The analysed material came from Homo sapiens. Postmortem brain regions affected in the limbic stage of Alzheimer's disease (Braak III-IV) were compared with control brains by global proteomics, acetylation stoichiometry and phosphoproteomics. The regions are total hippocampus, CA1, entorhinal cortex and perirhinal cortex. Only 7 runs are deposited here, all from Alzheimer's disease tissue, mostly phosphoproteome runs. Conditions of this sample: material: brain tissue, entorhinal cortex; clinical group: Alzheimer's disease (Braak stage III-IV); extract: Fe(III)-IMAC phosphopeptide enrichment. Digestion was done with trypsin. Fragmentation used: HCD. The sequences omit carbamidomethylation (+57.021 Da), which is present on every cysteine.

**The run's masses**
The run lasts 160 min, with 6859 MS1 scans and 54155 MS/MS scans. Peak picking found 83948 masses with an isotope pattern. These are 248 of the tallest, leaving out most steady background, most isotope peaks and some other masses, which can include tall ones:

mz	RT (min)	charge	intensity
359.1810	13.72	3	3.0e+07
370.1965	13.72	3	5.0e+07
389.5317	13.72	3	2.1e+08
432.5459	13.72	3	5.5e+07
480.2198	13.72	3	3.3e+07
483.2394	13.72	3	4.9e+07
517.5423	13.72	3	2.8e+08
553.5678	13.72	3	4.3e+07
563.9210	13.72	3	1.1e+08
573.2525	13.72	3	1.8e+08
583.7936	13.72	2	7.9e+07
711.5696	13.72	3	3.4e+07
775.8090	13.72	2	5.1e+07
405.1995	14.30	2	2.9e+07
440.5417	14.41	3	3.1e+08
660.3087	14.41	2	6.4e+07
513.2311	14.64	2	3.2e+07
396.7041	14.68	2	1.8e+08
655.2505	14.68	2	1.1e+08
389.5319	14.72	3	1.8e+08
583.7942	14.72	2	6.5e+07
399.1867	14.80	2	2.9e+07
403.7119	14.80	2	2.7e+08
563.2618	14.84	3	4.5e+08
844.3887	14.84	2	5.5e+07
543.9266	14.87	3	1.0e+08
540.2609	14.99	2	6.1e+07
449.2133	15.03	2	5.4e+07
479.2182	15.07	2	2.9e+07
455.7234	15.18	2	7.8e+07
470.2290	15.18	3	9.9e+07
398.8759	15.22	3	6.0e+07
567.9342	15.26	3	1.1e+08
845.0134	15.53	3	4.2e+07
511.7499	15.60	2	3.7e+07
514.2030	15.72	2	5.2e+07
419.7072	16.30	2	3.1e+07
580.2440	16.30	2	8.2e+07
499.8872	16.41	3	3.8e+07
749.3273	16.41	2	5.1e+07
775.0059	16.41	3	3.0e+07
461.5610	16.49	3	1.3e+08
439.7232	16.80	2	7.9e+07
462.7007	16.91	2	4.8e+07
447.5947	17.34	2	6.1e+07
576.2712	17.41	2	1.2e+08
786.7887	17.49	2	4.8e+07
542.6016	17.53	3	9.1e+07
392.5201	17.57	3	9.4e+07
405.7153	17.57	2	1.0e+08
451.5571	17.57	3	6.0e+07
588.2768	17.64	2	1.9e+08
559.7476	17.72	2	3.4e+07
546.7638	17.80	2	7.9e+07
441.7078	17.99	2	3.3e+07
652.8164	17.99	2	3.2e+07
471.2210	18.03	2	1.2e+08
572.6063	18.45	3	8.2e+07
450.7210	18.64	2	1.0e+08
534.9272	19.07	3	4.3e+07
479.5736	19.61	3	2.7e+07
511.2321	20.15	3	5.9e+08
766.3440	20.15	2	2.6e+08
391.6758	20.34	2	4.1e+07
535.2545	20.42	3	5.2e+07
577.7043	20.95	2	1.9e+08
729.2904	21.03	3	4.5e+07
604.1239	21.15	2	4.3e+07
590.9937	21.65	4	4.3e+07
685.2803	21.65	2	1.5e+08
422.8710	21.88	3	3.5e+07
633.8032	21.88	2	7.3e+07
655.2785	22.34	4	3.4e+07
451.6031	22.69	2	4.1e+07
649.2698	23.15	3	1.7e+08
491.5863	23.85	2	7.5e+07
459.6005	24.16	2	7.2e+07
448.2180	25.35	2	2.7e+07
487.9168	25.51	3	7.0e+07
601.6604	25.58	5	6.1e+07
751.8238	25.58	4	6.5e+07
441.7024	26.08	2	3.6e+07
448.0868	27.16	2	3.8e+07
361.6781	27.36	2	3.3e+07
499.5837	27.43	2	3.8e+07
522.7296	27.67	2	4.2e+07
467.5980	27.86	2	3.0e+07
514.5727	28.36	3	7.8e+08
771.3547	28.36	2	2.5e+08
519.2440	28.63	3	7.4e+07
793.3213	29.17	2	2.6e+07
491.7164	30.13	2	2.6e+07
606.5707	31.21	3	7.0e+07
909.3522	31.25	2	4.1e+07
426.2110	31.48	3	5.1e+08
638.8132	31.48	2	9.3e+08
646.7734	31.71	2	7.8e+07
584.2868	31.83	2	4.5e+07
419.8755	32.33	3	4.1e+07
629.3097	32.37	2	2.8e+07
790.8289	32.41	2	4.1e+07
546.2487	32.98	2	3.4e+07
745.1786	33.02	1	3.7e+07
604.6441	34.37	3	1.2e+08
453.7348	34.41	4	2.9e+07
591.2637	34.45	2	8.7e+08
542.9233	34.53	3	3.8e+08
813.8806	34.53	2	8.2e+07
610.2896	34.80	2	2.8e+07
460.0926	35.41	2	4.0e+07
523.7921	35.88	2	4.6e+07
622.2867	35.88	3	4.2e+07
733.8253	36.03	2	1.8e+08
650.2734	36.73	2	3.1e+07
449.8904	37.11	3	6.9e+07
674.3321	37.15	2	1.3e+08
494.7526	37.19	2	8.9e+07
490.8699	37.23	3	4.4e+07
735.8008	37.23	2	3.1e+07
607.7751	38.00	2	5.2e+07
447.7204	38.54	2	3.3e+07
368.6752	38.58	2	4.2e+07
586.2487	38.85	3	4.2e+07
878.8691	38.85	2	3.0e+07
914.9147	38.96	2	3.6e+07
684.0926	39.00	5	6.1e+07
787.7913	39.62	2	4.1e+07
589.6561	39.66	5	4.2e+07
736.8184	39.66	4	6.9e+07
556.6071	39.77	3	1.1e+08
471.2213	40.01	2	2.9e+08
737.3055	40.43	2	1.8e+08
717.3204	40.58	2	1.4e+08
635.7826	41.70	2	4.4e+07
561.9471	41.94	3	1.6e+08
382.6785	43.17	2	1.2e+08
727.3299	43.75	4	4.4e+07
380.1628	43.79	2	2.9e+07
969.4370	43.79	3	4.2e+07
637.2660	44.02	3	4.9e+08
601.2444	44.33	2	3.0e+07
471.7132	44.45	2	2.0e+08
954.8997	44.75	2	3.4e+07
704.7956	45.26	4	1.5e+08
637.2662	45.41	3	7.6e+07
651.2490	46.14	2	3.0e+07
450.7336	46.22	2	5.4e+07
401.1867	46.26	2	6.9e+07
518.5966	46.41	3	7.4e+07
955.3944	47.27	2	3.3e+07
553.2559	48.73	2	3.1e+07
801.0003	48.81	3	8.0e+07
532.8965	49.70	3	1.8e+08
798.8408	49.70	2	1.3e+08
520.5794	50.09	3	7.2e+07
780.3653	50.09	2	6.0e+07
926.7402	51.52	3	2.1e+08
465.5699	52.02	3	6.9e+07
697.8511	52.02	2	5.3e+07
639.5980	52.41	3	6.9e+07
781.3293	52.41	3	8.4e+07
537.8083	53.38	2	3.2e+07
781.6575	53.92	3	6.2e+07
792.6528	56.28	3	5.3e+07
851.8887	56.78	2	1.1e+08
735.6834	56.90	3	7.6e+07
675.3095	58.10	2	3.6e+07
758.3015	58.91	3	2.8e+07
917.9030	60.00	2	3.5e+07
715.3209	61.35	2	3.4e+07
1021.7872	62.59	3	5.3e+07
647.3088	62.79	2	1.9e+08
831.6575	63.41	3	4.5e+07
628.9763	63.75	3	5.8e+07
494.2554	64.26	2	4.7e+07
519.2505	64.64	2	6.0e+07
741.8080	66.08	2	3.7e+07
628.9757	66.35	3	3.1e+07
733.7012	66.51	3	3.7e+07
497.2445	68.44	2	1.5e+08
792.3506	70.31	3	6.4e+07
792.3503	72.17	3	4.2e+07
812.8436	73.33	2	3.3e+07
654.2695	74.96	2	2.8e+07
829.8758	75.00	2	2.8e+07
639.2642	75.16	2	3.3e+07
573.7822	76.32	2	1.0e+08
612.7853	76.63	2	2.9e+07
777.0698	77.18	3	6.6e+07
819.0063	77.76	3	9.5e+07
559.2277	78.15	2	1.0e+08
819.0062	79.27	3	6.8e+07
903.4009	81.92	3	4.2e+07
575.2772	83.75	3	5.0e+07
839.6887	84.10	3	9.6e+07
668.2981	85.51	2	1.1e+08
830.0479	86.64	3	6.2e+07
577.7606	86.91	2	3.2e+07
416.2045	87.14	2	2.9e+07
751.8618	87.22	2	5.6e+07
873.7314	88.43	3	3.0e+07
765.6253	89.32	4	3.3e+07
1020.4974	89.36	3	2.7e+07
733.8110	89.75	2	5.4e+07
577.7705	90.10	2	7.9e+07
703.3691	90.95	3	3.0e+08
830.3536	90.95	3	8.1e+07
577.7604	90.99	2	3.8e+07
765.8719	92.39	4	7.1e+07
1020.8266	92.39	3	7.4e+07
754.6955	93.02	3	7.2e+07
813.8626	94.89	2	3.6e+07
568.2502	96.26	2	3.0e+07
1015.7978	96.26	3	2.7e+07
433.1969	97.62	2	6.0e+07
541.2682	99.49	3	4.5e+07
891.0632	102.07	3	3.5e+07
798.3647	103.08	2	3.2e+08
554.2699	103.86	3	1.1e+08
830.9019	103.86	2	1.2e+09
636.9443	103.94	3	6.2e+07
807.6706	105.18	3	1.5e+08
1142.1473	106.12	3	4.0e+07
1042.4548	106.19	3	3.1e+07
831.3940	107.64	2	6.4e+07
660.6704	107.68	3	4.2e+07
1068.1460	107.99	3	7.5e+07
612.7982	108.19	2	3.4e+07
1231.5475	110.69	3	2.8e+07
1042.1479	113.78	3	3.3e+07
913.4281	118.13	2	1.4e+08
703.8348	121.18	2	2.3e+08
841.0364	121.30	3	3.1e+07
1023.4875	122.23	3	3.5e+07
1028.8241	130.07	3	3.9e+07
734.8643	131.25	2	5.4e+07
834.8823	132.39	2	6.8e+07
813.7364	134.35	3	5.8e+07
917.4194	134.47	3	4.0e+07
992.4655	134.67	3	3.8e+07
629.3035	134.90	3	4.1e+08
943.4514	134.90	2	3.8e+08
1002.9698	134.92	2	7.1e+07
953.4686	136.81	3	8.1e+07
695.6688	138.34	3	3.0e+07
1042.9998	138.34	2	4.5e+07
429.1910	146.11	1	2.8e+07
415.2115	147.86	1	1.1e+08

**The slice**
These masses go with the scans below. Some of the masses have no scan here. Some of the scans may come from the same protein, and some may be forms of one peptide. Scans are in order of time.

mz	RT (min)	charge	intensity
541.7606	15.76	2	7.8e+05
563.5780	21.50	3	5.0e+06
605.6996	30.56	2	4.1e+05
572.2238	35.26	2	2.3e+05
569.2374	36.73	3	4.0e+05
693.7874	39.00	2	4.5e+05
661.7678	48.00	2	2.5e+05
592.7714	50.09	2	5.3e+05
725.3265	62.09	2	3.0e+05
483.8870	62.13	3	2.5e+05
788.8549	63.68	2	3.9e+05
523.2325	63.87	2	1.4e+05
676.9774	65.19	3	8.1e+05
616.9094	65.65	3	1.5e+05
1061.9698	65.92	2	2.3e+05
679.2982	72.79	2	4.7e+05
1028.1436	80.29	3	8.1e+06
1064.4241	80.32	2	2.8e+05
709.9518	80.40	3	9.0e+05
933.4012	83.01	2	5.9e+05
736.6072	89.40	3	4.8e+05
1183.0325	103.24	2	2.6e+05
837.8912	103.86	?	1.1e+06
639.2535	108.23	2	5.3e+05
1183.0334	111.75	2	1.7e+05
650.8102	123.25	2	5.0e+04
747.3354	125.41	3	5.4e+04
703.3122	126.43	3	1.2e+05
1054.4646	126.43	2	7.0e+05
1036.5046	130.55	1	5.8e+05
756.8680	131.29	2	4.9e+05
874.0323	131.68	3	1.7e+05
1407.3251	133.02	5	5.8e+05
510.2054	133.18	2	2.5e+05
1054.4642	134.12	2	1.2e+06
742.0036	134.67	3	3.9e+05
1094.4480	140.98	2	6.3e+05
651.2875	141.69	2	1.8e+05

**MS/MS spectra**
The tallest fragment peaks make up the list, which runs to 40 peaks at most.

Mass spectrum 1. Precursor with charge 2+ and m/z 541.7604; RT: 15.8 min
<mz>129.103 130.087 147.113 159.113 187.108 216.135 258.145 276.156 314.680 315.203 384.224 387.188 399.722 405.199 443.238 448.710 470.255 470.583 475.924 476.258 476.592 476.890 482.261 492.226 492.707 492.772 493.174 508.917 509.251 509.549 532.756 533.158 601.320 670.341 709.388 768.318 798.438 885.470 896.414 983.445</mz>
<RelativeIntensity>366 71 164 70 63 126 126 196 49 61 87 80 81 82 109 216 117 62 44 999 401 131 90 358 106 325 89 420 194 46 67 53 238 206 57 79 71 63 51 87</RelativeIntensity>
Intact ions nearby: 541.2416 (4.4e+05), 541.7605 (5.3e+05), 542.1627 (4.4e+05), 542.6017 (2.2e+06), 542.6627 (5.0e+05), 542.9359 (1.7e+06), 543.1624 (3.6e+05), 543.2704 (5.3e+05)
Sequence: KSVEPS[Phospho]VEK
Conf.: 65%
Other candidates: KSVEPS[Phospho]EVK, 10%; another sequence or form, 25%
Two adjacent residues could be the other way round.
Fragment matches (first sequence): y1-H2O (129.103), y1-NH3 (130.087), y1 (147.113), b2 (216.135), y2-H2O (258.145), y2 (276.156), b3 (315.203), precursor-H3PO4++ (492.772), precursor-H2O++ (532.756), y6-H3PO4 (670.341), b7-H3PO4 (709.388), y6 (768.318)

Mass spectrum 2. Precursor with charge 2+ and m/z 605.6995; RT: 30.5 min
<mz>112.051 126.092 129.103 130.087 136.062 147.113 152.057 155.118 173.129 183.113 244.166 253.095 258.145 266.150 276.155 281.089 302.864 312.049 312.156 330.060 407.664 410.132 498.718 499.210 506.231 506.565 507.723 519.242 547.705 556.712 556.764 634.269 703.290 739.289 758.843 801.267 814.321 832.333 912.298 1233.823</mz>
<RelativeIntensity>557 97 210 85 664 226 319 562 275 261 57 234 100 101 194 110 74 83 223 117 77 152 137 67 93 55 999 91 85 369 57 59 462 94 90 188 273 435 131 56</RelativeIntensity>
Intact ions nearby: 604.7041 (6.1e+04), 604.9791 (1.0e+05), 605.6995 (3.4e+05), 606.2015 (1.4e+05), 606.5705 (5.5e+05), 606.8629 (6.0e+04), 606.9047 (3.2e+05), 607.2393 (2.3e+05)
Sequence: S[Phospho]LES[Phospho]DNEEK
Conf.: 99%
Source protein: Neural cell adhesion molecule L1 (L1CAM, P32004)
Fragment matches: y1-H2O (129.103), y1-NH3 (130.087), y1 (147.113), b2-H3PO4 (183.113), a2 (253.095), y2-H2O (258.145), y2 (276.155), b2 (281.089), b3-H3PO4 (312.156), b3 (410.132), y4 (519.242), precursor-H3PO4++ (556.712), y5 (634.269), y6-H3PO4 (703.290), y6 (801.267), y7-H3PO4 (832.333), y7-H2O (912.298)

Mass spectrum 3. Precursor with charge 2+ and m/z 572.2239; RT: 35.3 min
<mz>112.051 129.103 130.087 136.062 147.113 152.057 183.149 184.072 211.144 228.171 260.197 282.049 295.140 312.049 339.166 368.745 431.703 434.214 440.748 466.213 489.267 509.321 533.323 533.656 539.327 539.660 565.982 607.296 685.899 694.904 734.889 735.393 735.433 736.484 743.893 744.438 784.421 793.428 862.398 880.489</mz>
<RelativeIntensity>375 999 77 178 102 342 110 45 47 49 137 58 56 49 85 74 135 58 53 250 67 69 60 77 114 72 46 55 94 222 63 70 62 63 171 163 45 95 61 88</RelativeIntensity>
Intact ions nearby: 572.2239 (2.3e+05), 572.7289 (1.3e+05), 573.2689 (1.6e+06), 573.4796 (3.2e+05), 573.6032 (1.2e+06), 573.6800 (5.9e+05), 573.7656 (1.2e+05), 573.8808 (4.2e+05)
Sequence: GGS[Phospho]PQM[Oxidation]DDIK
Conf.: 90%
Source protein: Translation initiation factor eIF2B subunit epsilon (EIF2B5, Q13144)
Fragment matches: y1-H2O (129.103), y1-NH3 (130.087), y1 (147.113), b3-H3PO4 (184.072), y2 (260.197), b3 (282.049), y7++ (431.703), y8-H3PO4++ (466.213), y7 (862.398)

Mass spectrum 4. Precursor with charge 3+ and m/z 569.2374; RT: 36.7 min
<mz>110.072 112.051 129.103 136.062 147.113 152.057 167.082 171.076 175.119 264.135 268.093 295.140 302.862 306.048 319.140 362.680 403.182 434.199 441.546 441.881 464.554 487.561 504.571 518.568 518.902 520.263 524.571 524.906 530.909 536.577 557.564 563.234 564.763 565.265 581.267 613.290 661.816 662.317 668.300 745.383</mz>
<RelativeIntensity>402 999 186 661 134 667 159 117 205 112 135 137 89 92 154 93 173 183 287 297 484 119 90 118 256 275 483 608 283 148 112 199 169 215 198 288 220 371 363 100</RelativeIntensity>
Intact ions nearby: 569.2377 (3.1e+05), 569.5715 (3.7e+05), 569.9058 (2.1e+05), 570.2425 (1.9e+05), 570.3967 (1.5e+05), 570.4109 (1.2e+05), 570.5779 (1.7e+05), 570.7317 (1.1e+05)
Sequence: ESS[Phospho]PPHSVHSFSGDR
Conf.: 75%
Other candidates: ES[Phospho]SPPHSVHSFSGDR, 20%
Localization is not certain.
Source protein: Zinc finger imprinted 2 (ZIM2, Q9NZV7) (or a close relative)
Fragment matches (first sequence): immonium H (110.072), y1 (175.119), y7++ (403.182), y4 (434.199), y12+++ (441.546), y12+++ iso1 (441.881), precursor-H3PO4+++ (536.577), precursor-H2O+++ (563.234), y10++ (564.763), y10++ iso1 (565.265), y5 (581.267), y11++ (613.290), y12++ (661.816), y6 (668.300)

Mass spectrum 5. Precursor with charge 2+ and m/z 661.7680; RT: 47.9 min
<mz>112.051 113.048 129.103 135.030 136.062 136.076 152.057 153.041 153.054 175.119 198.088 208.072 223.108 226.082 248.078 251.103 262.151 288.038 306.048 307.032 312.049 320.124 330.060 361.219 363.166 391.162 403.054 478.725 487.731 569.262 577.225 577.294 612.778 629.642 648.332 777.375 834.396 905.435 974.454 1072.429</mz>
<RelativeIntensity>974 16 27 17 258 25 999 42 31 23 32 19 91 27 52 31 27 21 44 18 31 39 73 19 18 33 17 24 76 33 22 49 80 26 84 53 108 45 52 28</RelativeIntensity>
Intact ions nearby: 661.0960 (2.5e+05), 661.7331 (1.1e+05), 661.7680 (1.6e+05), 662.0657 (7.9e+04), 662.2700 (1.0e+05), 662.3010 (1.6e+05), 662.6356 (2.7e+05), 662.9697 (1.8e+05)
Sequence: SYS[Phospho]AGEASEVSR
Conf.: 99%
Source protein: E3 ubiquitin-protein ligase HECW1 (HECW1, Q76N89)
Fragment matches: immonium Y (136.076), y1 (175.119), a2 (223.108), b2 (251.103), y2 (262.151), b3-H3PO4 (320.124), y3 (361.219), b4-H3PO4 (391.162), y10-H3PO4++ (487.731), y11-H3PO4++ (569.262), b6-H3PO4 (577.225), y5 (577.294), precursor-H3PO4++ (612.778), y6 (648.332), y7 (777.375), y8 (834.396), y9 (905.435), y10-H3PO4 (974.454), y10 (1072.429)

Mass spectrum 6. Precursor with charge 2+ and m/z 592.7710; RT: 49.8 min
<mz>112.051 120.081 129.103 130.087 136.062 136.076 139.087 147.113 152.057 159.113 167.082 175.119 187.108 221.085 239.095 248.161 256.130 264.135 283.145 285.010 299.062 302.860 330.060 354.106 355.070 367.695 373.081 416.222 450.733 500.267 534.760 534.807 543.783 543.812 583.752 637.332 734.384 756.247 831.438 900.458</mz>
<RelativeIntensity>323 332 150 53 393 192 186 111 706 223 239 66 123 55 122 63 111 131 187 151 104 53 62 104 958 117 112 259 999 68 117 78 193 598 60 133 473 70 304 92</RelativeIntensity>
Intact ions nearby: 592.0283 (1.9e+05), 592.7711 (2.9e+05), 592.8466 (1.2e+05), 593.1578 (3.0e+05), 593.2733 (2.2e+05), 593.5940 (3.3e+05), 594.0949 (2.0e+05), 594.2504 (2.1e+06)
Sequence: SVS[Phospho]PPGYAAQK
Conf.: 99%
Source protein: Adenylate cyclase type 5 (ADCY5, O95622)
Fragment matches: y1-H2O (129.103), y1-NH3 (130.087), immonium Y (136.076), y1 (147.113), a2 (159.113), b2 (187.108), b3-H3PO4 (256.130), b3 (354.106), y7++ (367.695), y8++ (416.222), y9-H3PO4++ (450.733), y10-H3PO4++ (500.267), precursor-H3PO4++ (543.783), y6 (637.332), y7 (734.384), y8 (831.438), y9-H3PO4 (900.458)

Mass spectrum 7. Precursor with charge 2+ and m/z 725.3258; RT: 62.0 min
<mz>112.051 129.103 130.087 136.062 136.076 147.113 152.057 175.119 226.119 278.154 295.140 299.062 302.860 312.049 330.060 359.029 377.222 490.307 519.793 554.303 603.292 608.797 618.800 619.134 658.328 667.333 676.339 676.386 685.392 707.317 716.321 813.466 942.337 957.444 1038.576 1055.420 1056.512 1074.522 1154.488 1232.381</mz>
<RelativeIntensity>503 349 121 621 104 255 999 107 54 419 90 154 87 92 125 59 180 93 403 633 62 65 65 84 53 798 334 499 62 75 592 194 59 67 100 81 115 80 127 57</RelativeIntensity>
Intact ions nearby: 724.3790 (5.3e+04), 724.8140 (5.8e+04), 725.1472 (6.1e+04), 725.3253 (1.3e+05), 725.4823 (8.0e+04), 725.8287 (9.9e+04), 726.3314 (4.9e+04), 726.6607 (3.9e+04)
Sequence: EDS[Phospho]PQSHVLVMK
Conf.: 99%
Source protein: Sodium/potassium-transporting ATPase subunit alpha-2 (ATP1A2, P50993)
Fragment matches: y1-H2O (129.103), y1-NH3 (130.087), y1 (147.113), int(PQ) (226.119), y2 (278.154), y3 (377.222), y4 (490.307), y9++ (519.793), y10-H3PO4++ (554.303), y10++ (603.292), precursor-H3PO4++ (676.339), precursor-H2O++ (716.321), y7 (813.466), b8-H2O (942.337), y9 (1038.576), b9-H2O (1055.420), b10-H3PO4 (1074.522), b10-H2O (1154.488)

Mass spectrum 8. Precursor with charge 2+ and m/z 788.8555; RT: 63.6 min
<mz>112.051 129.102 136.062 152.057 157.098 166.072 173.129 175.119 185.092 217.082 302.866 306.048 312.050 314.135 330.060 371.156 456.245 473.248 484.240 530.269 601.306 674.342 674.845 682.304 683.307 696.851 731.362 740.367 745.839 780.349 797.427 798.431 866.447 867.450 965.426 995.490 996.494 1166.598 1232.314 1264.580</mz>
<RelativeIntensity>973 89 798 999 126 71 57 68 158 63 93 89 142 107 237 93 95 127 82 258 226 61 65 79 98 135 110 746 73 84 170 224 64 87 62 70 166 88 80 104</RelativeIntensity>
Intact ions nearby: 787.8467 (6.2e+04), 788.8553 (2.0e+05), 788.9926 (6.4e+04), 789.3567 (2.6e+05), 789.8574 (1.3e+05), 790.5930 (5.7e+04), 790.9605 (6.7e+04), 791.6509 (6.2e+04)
Sequence: SPEGLES[Phospho]PVAGPSNR
Conf.: 99%
Source protein: E3 ubiquitin-protein ligase HECW1 (HECW1, Q76N89)
Fragment matches: a2 (157.098), y1 (175.119), b2 (185.092), b3 (314.135), b4 (371.156), a5 (456.245), y4 (473.248), b5 (484.240), y5 (530.269), y6 (601.306), b7-H3PO4 (682.304), precursor-NH3++ (780.349), y8 (797.427), y9-H3PO4 (866.447), y10-H3PO4 (995.490)

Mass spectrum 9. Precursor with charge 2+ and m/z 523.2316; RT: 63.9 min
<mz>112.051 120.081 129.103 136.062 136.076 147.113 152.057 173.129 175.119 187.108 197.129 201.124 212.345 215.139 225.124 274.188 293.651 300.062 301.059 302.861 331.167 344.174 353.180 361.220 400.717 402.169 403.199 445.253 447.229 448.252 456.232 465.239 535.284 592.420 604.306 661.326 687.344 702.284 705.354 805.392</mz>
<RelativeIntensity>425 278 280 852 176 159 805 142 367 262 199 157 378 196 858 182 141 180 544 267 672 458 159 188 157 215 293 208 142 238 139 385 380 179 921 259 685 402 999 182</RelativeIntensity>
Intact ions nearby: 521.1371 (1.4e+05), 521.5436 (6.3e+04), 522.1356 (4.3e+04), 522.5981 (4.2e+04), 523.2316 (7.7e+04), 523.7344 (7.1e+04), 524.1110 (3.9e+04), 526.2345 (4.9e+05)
Sequence: [Acetyl]-SLTS[Phospho]SSSVR
Conf.: 98%
Source protein: CDGSH iron-sulfur domain-containing protein 1 (CISD1, Q9NZ45)
Fragment matches: y1 (175.119), a2 (215.139), b2-H2O (225.124), y2 (274.188), y7-H3PO4++ (353.180), y3 (361.220), y7++ (402.169), y4 (448.252), y5 (535.284), y6-H3PO4 (604.306), y6 (702.284), y7-H3PO4 (705.354)

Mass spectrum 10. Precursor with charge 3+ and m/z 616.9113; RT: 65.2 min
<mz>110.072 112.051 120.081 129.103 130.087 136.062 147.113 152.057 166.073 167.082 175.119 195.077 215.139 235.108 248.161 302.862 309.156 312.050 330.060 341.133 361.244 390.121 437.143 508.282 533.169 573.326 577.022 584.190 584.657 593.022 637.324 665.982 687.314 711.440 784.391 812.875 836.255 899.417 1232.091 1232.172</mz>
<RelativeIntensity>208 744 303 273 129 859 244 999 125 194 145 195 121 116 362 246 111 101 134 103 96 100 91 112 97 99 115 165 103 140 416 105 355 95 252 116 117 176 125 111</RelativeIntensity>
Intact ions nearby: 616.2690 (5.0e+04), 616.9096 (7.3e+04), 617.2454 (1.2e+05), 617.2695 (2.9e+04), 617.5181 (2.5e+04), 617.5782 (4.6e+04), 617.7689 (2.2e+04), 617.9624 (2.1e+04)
Sequence: SQHS[Phospho]SGN[Deamidated]GNDFEM[Oxidation]ITK
Conf.: 85%
Other candidates: another sequence or form, 15%
Source protein: Translocation protein SEC62 (SEC62, Q99442)
Fragment matches: immonium H (110.072), immonium F (120.081), y1-H2O (129.103), y1-NH3 (130.087), y1 (147.113), y2 (248.161), b7-H3PO4++ (341.133), y3 (361.244), b7++ (390.121), y4 (508.282), b10++ (533.169), y5-CH4SO (573.326), y5 (637.324), y6 (784.391), b8 (836.255), y7 (899.417)

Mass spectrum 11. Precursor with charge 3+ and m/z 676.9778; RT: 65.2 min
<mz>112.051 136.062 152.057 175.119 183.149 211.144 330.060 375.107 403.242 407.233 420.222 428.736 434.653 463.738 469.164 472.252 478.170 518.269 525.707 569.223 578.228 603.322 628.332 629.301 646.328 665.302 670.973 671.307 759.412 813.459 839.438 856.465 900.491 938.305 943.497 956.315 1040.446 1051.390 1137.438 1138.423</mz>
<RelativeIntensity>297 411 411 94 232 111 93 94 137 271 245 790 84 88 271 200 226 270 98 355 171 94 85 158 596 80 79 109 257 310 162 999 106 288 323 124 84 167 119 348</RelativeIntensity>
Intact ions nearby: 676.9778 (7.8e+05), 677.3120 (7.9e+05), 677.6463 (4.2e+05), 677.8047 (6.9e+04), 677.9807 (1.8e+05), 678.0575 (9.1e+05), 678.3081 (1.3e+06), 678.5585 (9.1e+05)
Sequence: unidentified

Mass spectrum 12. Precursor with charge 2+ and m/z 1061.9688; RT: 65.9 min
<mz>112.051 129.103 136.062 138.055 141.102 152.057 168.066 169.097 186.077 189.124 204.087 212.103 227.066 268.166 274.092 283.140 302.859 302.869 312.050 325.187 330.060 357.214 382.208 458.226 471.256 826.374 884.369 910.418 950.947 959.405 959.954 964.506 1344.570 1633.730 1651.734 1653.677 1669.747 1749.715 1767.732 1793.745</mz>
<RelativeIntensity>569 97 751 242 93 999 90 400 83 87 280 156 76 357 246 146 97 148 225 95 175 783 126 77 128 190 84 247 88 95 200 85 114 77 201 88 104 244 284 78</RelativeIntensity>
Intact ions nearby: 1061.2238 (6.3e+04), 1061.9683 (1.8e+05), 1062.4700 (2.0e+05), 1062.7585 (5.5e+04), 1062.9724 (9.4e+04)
Sequence: EKEAAGGNDSSGATS[Phospho]PINPAVA
Conf.: 70%
Other candidates: EKEAAGGNDSSGAT[Phospho]SPINPAVA, 10%; EKEAAGGNDSS[Phospho]GATSPINPAVA, 10%
Localization is not certain.
Source protein: Neural cell adhesion molecule L1 (L1CAM, P32004)
Fragment matches (first sequence): y2 (189.124), y4 (357.214), b4 (458.226), y5 (471.256), b10 (959.405), b15-H3PO4 (1344.570), b18-NH3 (1749.715)

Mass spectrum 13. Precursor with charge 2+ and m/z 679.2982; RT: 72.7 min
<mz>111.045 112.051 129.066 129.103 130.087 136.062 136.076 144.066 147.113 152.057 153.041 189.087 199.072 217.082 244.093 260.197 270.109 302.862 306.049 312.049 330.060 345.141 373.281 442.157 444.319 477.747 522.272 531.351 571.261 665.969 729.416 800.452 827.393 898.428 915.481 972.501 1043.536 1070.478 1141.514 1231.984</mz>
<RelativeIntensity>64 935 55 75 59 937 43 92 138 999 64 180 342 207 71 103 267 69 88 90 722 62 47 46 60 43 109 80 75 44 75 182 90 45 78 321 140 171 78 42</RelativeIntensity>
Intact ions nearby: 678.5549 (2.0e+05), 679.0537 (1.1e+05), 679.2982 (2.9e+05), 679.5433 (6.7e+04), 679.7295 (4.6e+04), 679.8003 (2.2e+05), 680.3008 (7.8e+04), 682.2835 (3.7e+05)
Sequence: DTAGDAS[Phospho]ESALLK
Conf.: 95%
Source protein: Sodium/potassium-transporting ATPase subunit alpha-2 (ATP1A2, P50993)
Fragment matches: int(AG) (129.066), y1-H2O (129.103), y1-NH3 (130.087), y1 (147.113), a2 (189.087), b2-H2O (199.072), b2 (217.082), int(AGD) (244.093), y2 (260.197), b3-H2O (270.109), b4 (345.141), y3 (373.281), b5-H2O (442.157), y4 (444.319), y11-H3PO4++ (522.272), y5 (531.351), y11++ (571.261), y7-H3PO4 (729.416), y8-H3PO4 (800.452), y7 (827.393), y8 (898.428), y9-H3PO4 (915.481), y10-H3PO4 (972.501), y11-H3PO4 (1043.536), y10 (1070.478), y11 (1141.514)

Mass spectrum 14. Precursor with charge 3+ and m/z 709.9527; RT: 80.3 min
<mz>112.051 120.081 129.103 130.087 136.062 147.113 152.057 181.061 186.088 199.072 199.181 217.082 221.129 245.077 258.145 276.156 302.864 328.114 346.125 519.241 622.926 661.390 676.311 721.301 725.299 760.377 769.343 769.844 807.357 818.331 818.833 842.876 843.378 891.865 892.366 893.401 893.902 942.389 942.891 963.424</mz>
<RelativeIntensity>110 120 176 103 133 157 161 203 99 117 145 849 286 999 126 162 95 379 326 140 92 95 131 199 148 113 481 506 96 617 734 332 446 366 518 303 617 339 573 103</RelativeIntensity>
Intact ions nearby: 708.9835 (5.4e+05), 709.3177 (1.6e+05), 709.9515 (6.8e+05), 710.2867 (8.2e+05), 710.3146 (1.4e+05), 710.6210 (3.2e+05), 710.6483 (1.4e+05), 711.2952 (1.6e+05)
Relative to scan 2, this peptide measures about 917.45 Da heavier. The peaks in common include scan 2's y1, y2 and y4.
Sequence: DETFGEYRS[Phospho]LESDNEEK
Conf.: 95%
Source protein: Neural cell adhesion molecule L1 (L1CAM, P32004)
Fragment matches: immonium F (120.081), y1-H2O (129.103), y1-NH3 (130.087), y1 (147.113), a2 (217.082), b2 (245.077), y2-H2O (258.145), y2 (276.156), b3-H2O (328.114), b3 (346.125), y4 (519.241), y11-H3PO4++ (676.311), y6 (721.301), y11++ (725.299), y13-H3PO4++ (769.343), y13-H3PO4++ iso1 (769.844), y13++ (818.331), y13++ iso1 (818.833), y14-H3PO4++ (842.876), y14-H3PO4++ iso1 (843.378), y14++ (891.865), y14++ iso1 (892.366), y15-H3PO4++ (893.401), y15-H3PO4++ iso1 (893.902), y15++ (942.389), y15++ iso1 (942.891), y8 (963.424)

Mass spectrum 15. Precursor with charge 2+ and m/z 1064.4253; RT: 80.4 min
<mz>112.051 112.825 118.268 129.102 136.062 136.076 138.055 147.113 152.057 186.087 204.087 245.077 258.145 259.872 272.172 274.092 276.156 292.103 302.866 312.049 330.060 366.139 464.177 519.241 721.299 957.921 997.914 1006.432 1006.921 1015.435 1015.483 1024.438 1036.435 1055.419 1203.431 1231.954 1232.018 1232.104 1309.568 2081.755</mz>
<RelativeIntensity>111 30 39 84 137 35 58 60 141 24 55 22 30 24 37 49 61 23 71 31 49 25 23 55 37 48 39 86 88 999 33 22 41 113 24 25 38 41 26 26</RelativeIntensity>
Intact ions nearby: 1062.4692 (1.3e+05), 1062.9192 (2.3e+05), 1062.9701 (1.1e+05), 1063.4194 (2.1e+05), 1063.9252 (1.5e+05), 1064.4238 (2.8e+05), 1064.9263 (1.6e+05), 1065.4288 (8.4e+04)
Same neutral mass as scan 14, at another charge and at about the same time. Shared peaks include scan 14's b2, y1, y2, y4 and y6.
Sequence: DETFGEYRS[Phospho]LESDNEEK
Conf.: 70%
Other candidates: DET[Phospho]FGEYRSLESDNEEK, 15%
Localization is not certain.
Source protein: Neural cell adhesion molecule L1 (L1CAM, P32004)
Fragment matches (first sequence): y1-H2O (129.102), immonium Y (136.076), y1 (147.113), b2 (245.077), y2-H2O (258.145), y2 (276.156), y4 (519.241), y6 (721.299), y16-H3PO4++ (957.921), y16-H2O++ (997.914), precursor-H3PO4++ (1015.435), precursor-H2O++ (1055.419), b11-H3PO4 (1309.568)

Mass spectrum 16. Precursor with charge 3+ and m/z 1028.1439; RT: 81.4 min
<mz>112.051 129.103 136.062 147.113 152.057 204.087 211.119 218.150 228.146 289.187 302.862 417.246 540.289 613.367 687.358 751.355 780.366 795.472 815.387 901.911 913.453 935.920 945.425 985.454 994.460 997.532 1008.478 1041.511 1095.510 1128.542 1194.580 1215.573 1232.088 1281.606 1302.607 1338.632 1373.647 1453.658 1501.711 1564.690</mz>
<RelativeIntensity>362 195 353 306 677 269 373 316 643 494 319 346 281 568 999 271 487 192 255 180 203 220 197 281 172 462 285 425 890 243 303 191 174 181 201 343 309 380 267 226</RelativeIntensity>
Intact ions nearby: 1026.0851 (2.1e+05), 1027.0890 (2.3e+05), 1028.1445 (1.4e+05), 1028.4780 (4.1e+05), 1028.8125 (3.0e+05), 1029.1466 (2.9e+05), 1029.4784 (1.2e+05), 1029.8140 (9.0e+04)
Sequence: unassigned

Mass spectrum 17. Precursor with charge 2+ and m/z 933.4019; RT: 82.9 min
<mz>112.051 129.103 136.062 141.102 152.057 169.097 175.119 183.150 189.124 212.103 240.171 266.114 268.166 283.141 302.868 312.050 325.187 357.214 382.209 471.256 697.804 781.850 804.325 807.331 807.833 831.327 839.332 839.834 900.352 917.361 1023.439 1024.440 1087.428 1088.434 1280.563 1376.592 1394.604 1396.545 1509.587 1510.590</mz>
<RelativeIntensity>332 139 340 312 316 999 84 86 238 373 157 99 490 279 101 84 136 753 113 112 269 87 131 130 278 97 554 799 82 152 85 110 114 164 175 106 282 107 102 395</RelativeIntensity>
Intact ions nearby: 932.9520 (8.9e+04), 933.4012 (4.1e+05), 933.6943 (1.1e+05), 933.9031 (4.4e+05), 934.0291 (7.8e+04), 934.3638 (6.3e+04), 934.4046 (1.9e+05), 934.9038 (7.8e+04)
Sequence: EAAGGNDSSGATS[Phospho]PINPAVA
Conf.: 80%
Other candidates: EAAGGNDSSGAT[Phospho]SPINPAVA, 10%
Localization is not certain.
Source protein: Neural cell adhesion molecule L1 (L1CAM, P32004)
Fragment matches (first sequence): y2 (189.124), y4 (357.214), y5 (471.256), b11 (917.361), b13-H3PO4 (1087.428), b16 (1509.587)

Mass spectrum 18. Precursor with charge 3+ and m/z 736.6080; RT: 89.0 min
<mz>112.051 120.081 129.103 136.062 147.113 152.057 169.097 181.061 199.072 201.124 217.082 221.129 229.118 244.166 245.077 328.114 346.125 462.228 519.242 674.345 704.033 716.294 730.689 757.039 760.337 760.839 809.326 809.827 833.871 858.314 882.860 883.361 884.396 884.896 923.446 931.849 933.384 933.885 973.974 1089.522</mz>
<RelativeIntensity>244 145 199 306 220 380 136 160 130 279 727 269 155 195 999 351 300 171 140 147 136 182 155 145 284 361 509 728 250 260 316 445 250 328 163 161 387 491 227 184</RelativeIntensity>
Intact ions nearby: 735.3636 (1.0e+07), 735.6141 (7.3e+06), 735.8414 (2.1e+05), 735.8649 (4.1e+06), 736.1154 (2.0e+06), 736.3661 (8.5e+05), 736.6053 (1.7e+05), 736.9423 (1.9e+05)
Against scan 14, this peptide measures about 79.97 Da heavier. Recurring here: that scan's b2, b3, y1 and y4. Moved by the same mass, divided by the ion's charge: scan 14's y13++ to 858.314, y14++ to 931.849.
Sequence: DETFGEYRS[Phospho]LES[Phospho]DNEEK
Conf.: 65%
Other candidates: DETFGEY[Phospho]RSLES[Phospho]DNEEK, 20%; another sequence or form, 15%
Localization is not certain.
Source protein: Neural cell adhesion molecule L1 (L1CAM, P32004)
Fragment matches (first sequence): immonium F (120.081), y1-H2O (129.103), y1 (147.113), a2 (217.082), b2 (245.077), b3-H2O (328.114), b3 (346.125), y4 (519.242), y11-H3PO4++ (716.294), y13-H3PO4++ (809.326), y13-H3PO4++ iso1 (809.827), y13++ (858.314), y14-H3PO4++ (882.860), y14-H3PO4++ iso1 (883.361), y14++ (931.849), y15-H3PO4++ (933.384), y15-H3PO4++ iso1 (933.885)

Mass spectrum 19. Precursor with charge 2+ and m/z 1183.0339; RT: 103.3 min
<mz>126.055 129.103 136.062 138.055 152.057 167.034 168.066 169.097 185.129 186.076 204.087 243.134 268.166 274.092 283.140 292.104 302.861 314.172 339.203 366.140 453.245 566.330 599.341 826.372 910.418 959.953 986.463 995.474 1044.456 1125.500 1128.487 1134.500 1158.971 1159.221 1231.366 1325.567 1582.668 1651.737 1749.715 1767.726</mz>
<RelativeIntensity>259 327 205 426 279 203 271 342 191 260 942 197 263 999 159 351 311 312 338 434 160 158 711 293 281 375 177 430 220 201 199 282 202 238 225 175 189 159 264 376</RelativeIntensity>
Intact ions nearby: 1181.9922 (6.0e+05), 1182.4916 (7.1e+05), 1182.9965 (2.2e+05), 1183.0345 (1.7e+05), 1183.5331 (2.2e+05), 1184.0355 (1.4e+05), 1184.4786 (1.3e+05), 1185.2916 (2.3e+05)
Sequence: EKEAAGGNDSSGATS[Phospho]PINPAVALE
Conf.: 35%
Other candidates: EKEAAGGNDS[Phospho]SGATSPINPAVALE, 10%; EKEAAGGNDSS[Phospho]GATSPINPAVALE, 5%; EKEAAGGNDSSGAT[Phospho]SPINPAVALE, 5%; another sequence or form, 45%
Localization is not certain.
Source protein: Neural cell adhesion molecule L1 (L1CAM, P32004), if the peptide is right
Fragment matches (first sequence): y2-H2O (243.134), y3-H2O (314.172), y6 (599.341), b22-NH3++ (1044.456), b18-NH3 (1749.715)

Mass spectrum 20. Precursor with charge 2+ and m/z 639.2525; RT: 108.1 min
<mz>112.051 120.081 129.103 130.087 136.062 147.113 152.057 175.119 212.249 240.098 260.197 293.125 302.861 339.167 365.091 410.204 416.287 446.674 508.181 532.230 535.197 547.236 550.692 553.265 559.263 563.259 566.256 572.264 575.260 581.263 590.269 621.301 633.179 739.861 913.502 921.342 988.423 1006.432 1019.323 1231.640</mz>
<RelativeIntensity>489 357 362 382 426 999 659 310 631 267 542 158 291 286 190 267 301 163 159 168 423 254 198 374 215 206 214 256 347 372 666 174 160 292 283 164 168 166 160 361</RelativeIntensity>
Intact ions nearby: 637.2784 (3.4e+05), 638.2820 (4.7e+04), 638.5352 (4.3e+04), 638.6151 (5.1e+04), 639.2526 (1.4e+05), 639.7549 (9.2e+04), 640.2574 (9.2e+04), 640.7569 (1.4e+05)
Sequence: no confident match

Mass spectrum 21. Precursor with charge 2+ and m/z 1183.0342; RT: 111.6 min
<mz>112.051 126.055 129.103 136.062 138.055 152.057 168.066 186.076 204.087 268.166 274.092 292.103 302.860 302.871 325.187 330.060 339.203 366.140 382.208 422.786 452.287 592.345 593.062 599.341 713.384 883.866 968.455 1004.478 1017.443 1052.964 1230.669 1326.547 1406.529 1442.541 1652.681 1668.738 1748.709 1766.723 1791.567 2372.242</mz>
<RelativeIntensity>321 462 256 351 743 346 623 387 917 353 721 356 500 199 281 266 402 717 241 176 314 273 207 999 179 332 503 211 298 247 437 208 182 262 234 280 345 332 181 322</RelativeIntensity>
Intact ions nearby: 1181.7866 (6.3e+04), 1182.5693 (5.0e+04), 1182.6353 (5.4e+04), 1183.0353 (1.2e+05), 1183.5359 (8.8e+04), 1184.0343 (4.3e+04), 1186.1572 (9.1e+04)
Sequence: EKEAAGGNDS[Phospho]SGATSPINPAVALE
Conf.: 25%
Other candidates: EKEAAGGNDSS[Phospho]GATSPINPAVALE, 15%; EKEAAGGNDSSGATS[Phospho]PINPAVALE, 15%; another sequence or form, 45%
Localization is not certain.
Source protein: Neural cell adhesion molecule L1 (L1CAM, P32004), if the peptide is right
Fragment matches (first sequence): int(PAV) (268.166), int(PIN) (325.187), int(PAVA) (339.203), int(NPAV) (382.208), int(PAVAL) (452.287), int(PINPAV) (592.345), y6 (599.341), y7 (713.384), b18++ (883.866), b21-H3PO4++ (968.455), b21++ (1017.443), b22++ (1052.964), b15 (1442.541), b17 (1652.681), b18-H3PO4 (1668.738), b18-H2O (1748.709), b18 (1766.723)

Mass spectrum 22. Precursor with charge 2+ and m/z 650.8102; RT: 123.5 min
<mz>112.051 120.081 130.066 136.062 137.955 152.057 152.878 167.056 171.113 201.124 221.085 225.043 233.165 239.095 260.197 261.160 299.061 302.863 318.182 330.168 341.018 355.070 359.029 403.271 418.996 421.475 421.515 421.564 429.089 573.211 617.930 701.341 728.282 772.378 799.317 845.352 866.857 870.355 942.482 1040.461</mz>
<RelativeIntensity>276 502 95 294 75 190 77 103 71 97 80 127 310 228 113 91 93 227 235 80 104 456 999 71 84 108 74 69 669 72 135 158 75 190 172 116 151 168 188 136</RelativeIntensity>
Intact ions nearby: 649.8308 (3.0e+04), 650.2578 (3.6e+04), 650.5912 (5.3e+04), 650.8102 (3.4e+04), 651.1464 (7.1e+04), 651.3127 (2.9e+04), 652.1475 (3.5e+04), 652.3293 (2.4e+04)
Sequence: FLGLAAMAS[Phospho]PSR
Conf.: 75%
Other candidates: FLGLAAMASPS[Phospho]R, 15%
Localization is not certain.
Source protein: E3 ubiquitin-protein ligase HECW1 (HECW1, Q76N89)
Fragment matches (first sequence): immonium F (120.081), a2 (233.165), b2 (261.160), b3 (318.182), y7-H3PO4 (701.341), y6 (728.282), y8-H3PO4 (772.378), y7 (799.317), y8 (870.355), y10-H3PO4 (942.482), y10 (1040.461)

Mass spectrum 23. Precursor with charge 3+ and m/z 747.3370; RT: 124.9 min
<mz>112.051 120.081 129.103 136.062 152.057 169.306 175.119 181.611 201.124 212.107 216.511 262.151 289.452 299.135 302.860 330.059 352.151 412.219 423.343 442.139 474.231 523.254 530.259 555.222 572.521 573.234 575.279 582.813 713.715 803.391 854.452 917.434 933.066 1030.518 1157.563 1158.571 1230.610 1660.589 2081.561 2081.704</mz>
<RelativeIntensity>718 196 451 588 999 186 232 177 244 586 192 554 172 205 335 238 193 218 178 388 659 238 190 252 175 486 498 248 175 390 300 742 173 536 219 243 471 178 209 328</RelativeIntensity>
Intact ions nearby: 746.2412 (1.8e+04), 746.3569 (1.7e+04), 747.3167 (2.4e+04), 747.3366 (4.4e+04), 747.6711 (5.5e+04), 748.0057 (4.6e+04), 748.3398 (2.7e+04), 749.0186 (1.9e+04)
Sequence: ENM[Oxidation]S[Phospho]LPSNLQLNDLTPDSR
Conf.: 90%
Other candidates: ENM[Oxidation]SLPS[Phospho]NLQLNDLTPDSR, 10%
Localization is not certain.
Source protein: Transmembrane protein 25 (TMEM25, Q86YD3)
Fragment matches (first sequence): y1 (175.119), y2 (262.151), int(PSN) (299.135), int(LPSN) (412.219), y4 (474.231), b5-H3PO4 (573.234), y5 (575.279), y7 (803.391), y8 (917.434), y9 (1030.518), y10 (1158.571)

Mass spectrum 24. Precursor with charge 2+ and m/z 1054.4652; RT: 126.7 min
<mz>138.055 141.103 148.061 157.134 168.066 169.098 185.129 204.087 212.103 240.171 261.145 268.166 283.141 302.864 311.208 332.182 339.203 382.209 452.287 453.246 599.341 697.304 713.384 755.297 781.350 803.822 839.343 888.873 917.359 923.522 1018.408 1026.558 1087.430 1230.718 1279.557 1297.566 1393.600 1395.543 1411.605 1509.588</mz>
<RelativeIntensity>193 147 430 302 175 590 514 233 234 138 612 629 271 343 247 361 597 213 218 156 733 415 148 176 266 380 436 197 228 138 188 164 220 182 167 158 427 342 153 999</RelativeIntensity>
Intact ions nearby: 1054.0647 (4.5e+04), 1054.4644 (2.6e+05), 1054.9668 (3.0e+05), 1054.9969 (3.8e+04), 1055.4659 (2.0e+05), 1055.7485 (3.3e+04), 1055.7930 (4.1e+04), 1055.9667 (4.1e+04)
Sequence: EAAGGNDSSGATS[Phospho]PINPAVALE
Conf.: 90%
Source protein: Neural cell adhesion molecule L1 (L1CAM, P32004)
Fragment matches: y1 (148.061), y2 (261.145), int(PAV) (268.166), int(NPA) (283.141), y3 (332.182), int(PAVA) (339.203), int(NPAV) (382.209), int(PAVAL) (452.287), y6 (599.341), y7 (713.384), b11 (917.359), y9 (923.522), b12 (1018.408), b13-H3PO4 (1087.430), b15-H3PO4 (1297.566), b15 (1395.543), b16-H3PO4 (1411.605), b16 (1509.588)

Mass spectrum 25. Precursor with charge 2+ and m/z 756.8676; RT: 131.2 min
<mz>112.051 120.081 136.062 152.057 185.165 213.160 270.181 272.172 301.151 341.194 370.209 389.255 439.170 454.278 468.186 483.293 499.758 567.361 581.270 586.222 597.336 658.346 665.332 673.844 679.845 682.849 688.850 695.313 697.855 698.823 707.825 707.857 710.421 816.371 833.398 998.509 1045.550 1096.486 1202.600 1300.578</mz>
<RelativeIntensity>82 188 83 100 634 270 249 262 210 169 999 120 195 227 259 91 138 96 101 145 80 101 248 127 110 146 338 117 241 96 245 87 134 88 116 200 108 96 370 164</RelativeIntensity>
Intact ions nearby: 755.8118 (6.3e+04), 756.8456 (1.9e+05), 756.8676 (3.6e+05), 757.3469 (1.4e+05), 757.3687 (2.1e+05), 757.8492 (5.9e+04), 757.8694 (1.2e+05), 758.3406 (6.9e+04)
Sequence: VLGFCQLNLPS[Phospho]GK
Conf.: 99%
Source protein: Sodium/potassium-transporting ATPase subunit alpha-2 (ATP1A2, P50993)
Fragment matches: immonium F (120.081), a2 (185.165), b2 (213.160), b3 (270.181), y4-H3PO4 (370.209), y4 (468.186), y5-H3PO4 (483.293), y9-H3PO4++ (499.758), y5 (581.270), y6-H3PO4 (597.336), y12-H3PO4++ (658.346), y6 (695.313), y12-NH3++ (698.823), y7-H3PO4 (710.421), y9-H3PO4 (998.509), b9 (1045.550), y9 (1096.486), y11-H3PO4 (1202.600), y11 (1300.578)

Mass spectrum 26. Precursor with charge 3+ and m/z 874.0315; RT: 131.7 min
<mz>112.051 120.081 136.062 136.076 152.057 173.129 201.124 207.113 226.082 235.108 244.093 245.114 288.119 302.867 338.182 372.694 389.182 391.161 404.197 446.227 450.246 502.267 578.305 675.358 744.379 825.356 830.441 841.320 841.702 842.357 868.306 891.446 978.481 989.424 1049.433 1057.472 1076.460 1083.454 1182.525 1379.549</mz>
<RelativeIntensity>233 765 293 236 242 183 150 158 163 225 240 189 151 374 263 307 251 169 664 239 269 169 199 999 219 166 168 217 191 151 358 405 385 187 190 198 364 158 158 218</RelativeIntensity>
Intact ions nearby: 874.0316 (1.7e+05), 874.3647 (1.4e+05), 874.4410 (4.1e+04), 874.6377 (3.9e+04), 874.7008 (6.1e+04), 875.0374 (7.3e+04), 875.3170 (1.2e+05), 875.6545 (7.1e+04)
Sequence: SSSFPGHSDFSSSSFSFS[Phospho]PGAGAFR
Conf.: 90%
Source protein: DnaJ homolog subfamily B member 2 (DNAJB2, P25686)
Fragment matches: immonium F (120.081), int(SF-CO) (207.113), int(SF) (235.108), b3-H2O (244.093), y7++ (338.182), y8-H3PO4++ (372.694), int(SFPG) (389.182), b4-H2O (391.161), y9-H3PO4++ (446.227), y4 (450.246), y6 (578.305), y7 (675.358), y8-H3PO4 (744.379), y8 (842.357), y9-H3PO4 (891.446), y10-H3PO4 (978.481), y9 (989.424), b10 (1049.433), y21-H3PO4++ (1057.472), y10 (1076.460), b14-H2O (1379.549)

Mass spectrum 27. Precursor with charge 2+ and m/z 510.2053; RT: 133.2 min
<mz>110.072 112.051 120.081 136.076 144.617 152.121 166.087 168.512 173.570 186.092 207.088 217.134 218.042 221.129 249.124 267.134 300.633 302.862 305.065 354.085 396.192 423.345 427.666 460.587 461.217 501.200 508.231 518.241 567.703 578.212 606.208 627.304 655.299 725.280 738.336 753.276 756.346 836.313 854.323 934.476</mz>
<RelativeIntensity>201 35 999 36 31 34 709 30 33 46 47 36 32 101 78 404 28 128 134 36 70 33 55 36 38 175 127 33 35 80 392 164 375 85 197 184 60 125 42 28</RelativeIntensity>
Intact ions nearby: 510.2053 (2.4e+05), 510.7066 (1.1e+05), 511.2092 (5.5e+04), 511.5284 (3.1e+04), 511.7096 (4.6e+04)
Sequence: HS[Phospho]GPFFTF
Conf.: 98%
Source protein: DnaJ homolog subfamily B member 2 (DNAJB2, P25686)
Fragment matches: immonium H (110.072), immonium F (120.081), y1 (166.087), b2-H3PO4 (207.088), y2-H2O (249.124), y2 (267.134), b2 (305.065), y3-H2O (396.192), b7++ (427.666), precursor-H3PO4++ (461.217), precursor-H2O++ (501.200), b5-H3PO4 (508.231), a5 (578.212), b5 (606.208), b6-H3PO4 (655.299), a6 (725.280), b6 (753.276), b7-H3PO4 (756.346), b7-H2O (836.313), b7 (854.323)

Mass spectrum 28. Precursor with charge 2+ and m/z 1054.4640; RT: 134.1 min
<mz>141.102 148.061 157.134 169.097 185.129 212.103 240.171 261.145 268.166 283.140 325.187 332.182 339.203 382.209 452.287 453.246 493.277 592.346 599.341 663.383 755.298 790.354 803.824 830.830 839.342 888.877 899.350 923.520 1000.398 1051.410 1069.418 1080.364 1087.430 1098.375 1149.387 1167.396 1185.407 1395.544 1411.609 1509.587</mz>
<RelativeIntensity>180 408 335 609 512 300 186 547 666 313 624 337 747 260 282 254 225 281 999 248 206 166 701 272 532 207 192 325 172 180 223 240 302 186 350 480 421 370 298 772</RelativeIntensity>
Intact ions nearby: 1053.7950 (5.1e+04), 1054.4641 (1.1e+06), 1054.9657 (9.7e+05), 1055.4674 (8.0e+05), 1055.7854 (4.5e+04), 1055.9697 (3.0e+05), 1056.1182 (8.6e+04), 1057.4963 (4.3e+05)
Same precursor as scan 24, but 7 min later. A modification may sit on another residue here, which would move the fragments between the two sites. Recurring here: that scan's b15, b16, y1, y2, y3, y6 and y9.
Sequence: EAAGGNDS[Phospho]SGATSPINPAVALE
Conf.: 55%
Other candidates: EAAGGNDSS[Phospho]GATSPINPAVALE, 35%
Localization is not certain.
Source protein: Neural cell adhesion molecule L1 (L1CAM, P32004)
Fragment matches (first sequence): int(PA-CO) (141.102), y1 (148.061), int(AL-CO) (157.134), int(PA) (169.097), int(AL) (185.129), int(NP) (212.103), y2 (261.145), int(PAV) (268.166), int(NPA) (283.140), int(PIN) (325.187), y3 (332.182), int(PAVA) (339.203), int(NPAV) (382.209), int(PAVAL) (452.287), int(PINPA) (493.277), int(PINPAV) (592.346), y6 (599.341), b11-H3PO4 (899.350), y9 (923.520), b12-H3PO4 (1000.398), b12-H2O (1080.364), b13-H3PO4 (1087.430), b12 (1098.375), b13-H2O (1167.396), b13 (1185.407), b15 (1395.544), b16-H3PO4 (1411.609), b16 (1509.587)

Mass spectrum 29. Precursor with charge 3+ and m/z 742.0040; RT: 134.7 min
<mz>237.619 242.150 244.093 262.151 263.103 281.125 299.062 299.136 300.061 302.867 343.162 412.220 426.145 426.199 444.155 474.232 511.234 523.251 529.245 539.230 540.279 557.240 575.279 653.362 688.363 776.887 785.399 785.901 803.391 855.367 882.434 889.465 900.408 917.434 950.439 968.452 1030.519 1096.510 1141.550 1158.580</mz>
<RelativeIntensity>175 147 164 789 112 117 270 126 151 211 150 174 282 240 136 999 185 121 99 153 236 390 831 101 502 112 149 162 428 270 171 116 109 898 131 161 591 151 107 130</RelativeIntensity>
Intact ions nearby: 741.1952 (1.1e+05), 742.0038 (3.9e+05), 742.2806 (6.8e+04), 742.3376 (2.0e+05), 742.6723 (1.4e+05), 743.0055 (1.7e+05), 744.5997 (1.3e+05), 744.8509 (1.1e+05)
Relative to scan 23, the neutral mass is about 16.00 Da lighter. The peaks in common include scan 23's y2, y4, y5, y7, y8, y9 and y10.
Sequence: ENMS[Phospho]LPSNLQLNDLTPDSR
Conf.: 95%
Source protein: Transmembrane protein 25 (TMEM25, Q86YD3)
Fragment matches: y4++ (237.619), int(LQ) (242.150), b2 (244.093), y2 (262.151), int(PSN-H2O) (281.125), int(PSN) (299.136), int(LND) (343.162), int(LPSN) (412.220), b4-H3PO4 (444.155), y4 (474.232), int(PSNLQ) (540.279), b5-H3PO4 (557.240), y5 (575.279), int(PSNLQL) (653.362), y6 (688.363), y14-NH3++ (776.887), y14++ (785.399), y14++ iso1 (785.901), y7 (803.391), b8-H3PO4 (855.367), y8-NH3 (900.408), y8 (917.434), b9-H3PO4 (968.452), y9 (1030.519), b10-H3PO4 (1096.510), y10-NH3 (1141.550), y10 (1158.580)

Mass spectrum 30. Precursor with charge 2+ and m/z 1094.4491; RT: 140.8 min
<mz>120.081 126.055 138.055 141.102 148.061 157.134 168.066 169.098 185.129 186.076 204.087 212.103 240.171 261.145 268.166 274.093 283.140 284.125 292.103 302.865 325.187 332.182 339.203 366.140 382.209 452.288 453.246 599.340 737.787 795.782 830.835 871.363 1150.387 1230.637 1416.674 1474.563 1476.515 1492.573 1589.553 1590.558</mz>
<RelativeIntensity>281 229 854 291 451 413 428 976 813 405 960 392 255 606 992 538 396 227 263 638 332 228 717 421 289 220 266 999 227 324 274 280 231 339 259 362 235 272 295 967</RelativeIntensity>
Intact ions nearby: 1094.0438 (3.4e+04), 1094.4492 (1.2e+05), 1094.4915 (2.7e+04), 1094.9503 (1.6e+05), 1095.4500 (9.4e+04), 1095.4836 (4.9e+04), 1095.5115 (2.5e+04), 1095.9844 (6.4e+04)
Sequence: EAAGGNDSSGAT[Phospho]S[Phospho]PINPAVALE
Conf.: 20%
Other candidates: EAAGGNDS[Phospho]SGATS[Phospho]PINPAVALE, 20%; EAAGGNDSS[Phospho]GATS[Phospho]PINPAVALE, 10%; another sequence or form, 50%
Localization is not certain.
Source protein: Neural cell adhesion molecule L1 (L1CAM, P32004), if the peptide is right
Fragment matches (first sequence): y1 (148.061), y2 (261.145), y3 (332.182), y6 (599.340), b16 (1589.553)

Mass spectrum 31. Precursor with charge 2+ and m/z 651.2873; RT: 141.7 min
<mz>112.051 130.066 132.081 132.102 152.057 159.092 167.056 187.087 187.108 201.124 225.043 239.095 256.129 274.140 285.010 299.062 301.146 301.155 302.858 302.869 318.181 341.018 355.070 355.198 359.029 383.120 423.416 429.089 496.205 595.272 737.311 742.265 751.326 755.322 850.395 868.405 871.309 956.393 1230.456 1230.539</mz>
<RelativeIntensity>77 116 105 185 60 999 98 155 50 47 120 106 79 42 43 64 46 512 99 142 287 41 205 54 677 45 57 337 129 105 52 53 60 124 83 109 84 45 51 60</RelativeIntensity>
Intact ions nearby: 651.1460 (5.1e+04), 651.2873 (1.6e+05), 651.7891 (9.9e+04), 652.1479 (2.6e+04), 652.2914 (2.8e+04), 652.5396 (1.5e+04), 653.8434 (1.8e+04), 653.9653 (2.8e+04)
Sequence: VSSVSS[Phospho]DEIWL
Conf.: 45%
Other candidates: VSSVS[Phospho]SDEIWL, 40%; VSS[Phospho]VSSDEIWL, 10%
Localization is not certain.
Source protein: Transmembrane protein 25 (TMEM25, Q86YD3)
Fragment matches (first sequence): y1 (132.102), immonium W (159.092), b2 (187.108), b3-H2O (256.129), b3 (274.140), y2 (318.181), b4-H2O (355.198), b7 (742.265), b8 (871.309)

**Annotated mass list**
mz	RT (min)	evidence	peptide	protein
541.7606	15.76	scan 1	KSVEPS[Phospho]VEK (uncertain)	-
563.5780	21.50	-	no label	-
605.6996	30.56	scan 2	S[Phospho]LES[Phospho]DNEEK	L1CAM
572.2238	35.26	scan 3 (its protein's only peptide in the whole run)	GGS[Phospho]PQM[Oxidation]DDIK	EIF2B5 (rests on one peptide)
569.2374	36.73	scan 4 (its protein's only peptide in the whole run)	ESS[Phospho]PPHSVHSFSGDR (site uncertain)	ZIM2 (or a close relative) (rests on one peptide)
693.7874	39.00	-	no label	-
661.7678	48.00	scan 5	SYS[Phospho]AGEASEVSR	HECW1
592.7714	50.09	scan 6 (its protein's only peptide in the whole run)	SVS[Phospho]PPGYAAQK	ADCY5 (rests on one peptide)
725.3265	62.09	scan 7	EDS[Phospho]PQSHVLVMK	ATP1A2
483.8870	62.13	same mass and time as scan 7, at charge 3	EDS[Phospho]PQSHVLVMK	ATP1A2
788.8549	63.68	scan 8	SPEGLES[Phospho]PVAGPSNR	HECW1
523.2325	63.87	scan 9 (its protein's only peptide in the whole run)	[Acetyl]-SLTS[Phospho]SSSVR	CISD1 (rests on one peptide)
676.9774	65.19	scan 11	no label	-
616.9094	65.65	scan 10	SQHS[Phospho]SGN[Deamidated]GNDFEM[Oxidation]ITK	SEC62
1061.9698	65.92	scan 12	EKEAAGGNDSSGATS[Phospho]PINPAVA (site uncertain)	L1CAM
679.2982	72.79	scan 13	DTAGDAS[Phospho]ESALLK	ATP1A2
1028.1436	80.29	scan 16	no label	-
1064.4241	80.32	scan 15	DETFGEYRS[Phospho]LESDNEEK (site uncertain)	L1CAM
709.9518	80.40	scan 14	DETFGEYRS[Phospho]LESDNEEK	L1CAM
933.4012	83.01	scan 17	EAAGGNDSSGATS[Phospho]PINPAVA (site uncertain)	L1CAM
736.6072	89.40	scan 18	DETFGEYRS[Phospho]LES[Phospho]DNEEK (site uncertain)	L1CAM
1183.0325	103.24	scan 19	EKEAAGGNDSSGATS[Phospho]PINPAVALE (only a guess)	L1CAM, if the peptide is right
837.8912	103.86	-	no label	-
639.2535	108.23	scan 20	no label	-
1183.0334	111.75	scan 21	EKEAAGGNDS[Phospho]SGATSPINPAVALE (only a guess)	L1CAM, if the peptide is right
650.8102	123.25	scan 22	FLGLAAMAS[Phospho]PSR (site uncertain)	HECW1
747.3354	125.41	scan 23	ENM[Oxidation]S[Phospho]LPSNLQLNDLTPDSR (site uncertain)	TMEM25
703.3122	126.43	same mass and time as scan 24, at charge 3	EAAGGNDSSGATS[Phospho]PINPAVALE	L1CAM
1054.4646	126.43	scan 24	EAAGGNDSSGATS[Phospho]PINPAVALE	L1CAM
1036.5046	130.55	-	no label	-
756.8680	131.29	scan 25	VLGFCQLNLPS[Phospho]GK	ATP1A2
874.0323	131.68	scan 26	SSSFPGHSDFSSSSFSFS[Phospho]PGAGAFR	DNAJB2
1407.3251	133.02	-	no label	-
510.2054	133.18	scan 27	HS[Phospho]GPFFTF	DNAJB2
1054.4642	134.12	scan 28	EAAGGNDS[Phospho]SGATSPINPAVALE (site uncertain)	L1CAM
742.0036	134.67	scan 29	ENMS[Phospho]LPSNLQLNDLTPDSR	TMEM25
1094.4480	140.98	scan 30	EAAGGNDSSGAT[Phospho]S[Phospho]PINPAVALE (only a guess)	L1CAM, if the peptide is right
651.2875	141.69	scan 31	VSSVSS[Phospho]DEIWL (site uncertain)	TMEM25

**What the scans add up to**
- Scans 2, 12, 14, 15, 17, 18, 24 and 28: 5 peptides of Neural cell adhesion molecule L1 (L1CAM, P32004). These scans cover residues 1170-1186 and 1234-1257 of its 1257 residues. Scans 19, 21 and 30 may belong here too.
- Scans 5, 8 and 22: 3 peptides of E3 ubiquitin-protein ligase HECW1 (HECW1, Q76N89). These scans cover residues 16-27, 783-797 and 1073-1084 of its 1606 residues.
- Scans 7, 13 and 25: 3 peptides of Sodium/potassium-transporting ATPase subunit alpha-2 (ATP1A2, P50993). These scans cover residues 444-456, 494-505 and 549-561 of its 1020 residues.
- Scans 23, 29 and 31: 2 peptides of Transmembrane protein 25 (TMEM25, Q86YD3). These scans cover residues 294-312 and 356-366 of its 366 residues.
- Scans 26 and 27: 2 peptides of DnaJ homolog subfamily B member 2 (DNAJB2, P25686). These scans cover residues 133-165 of its 324 residues.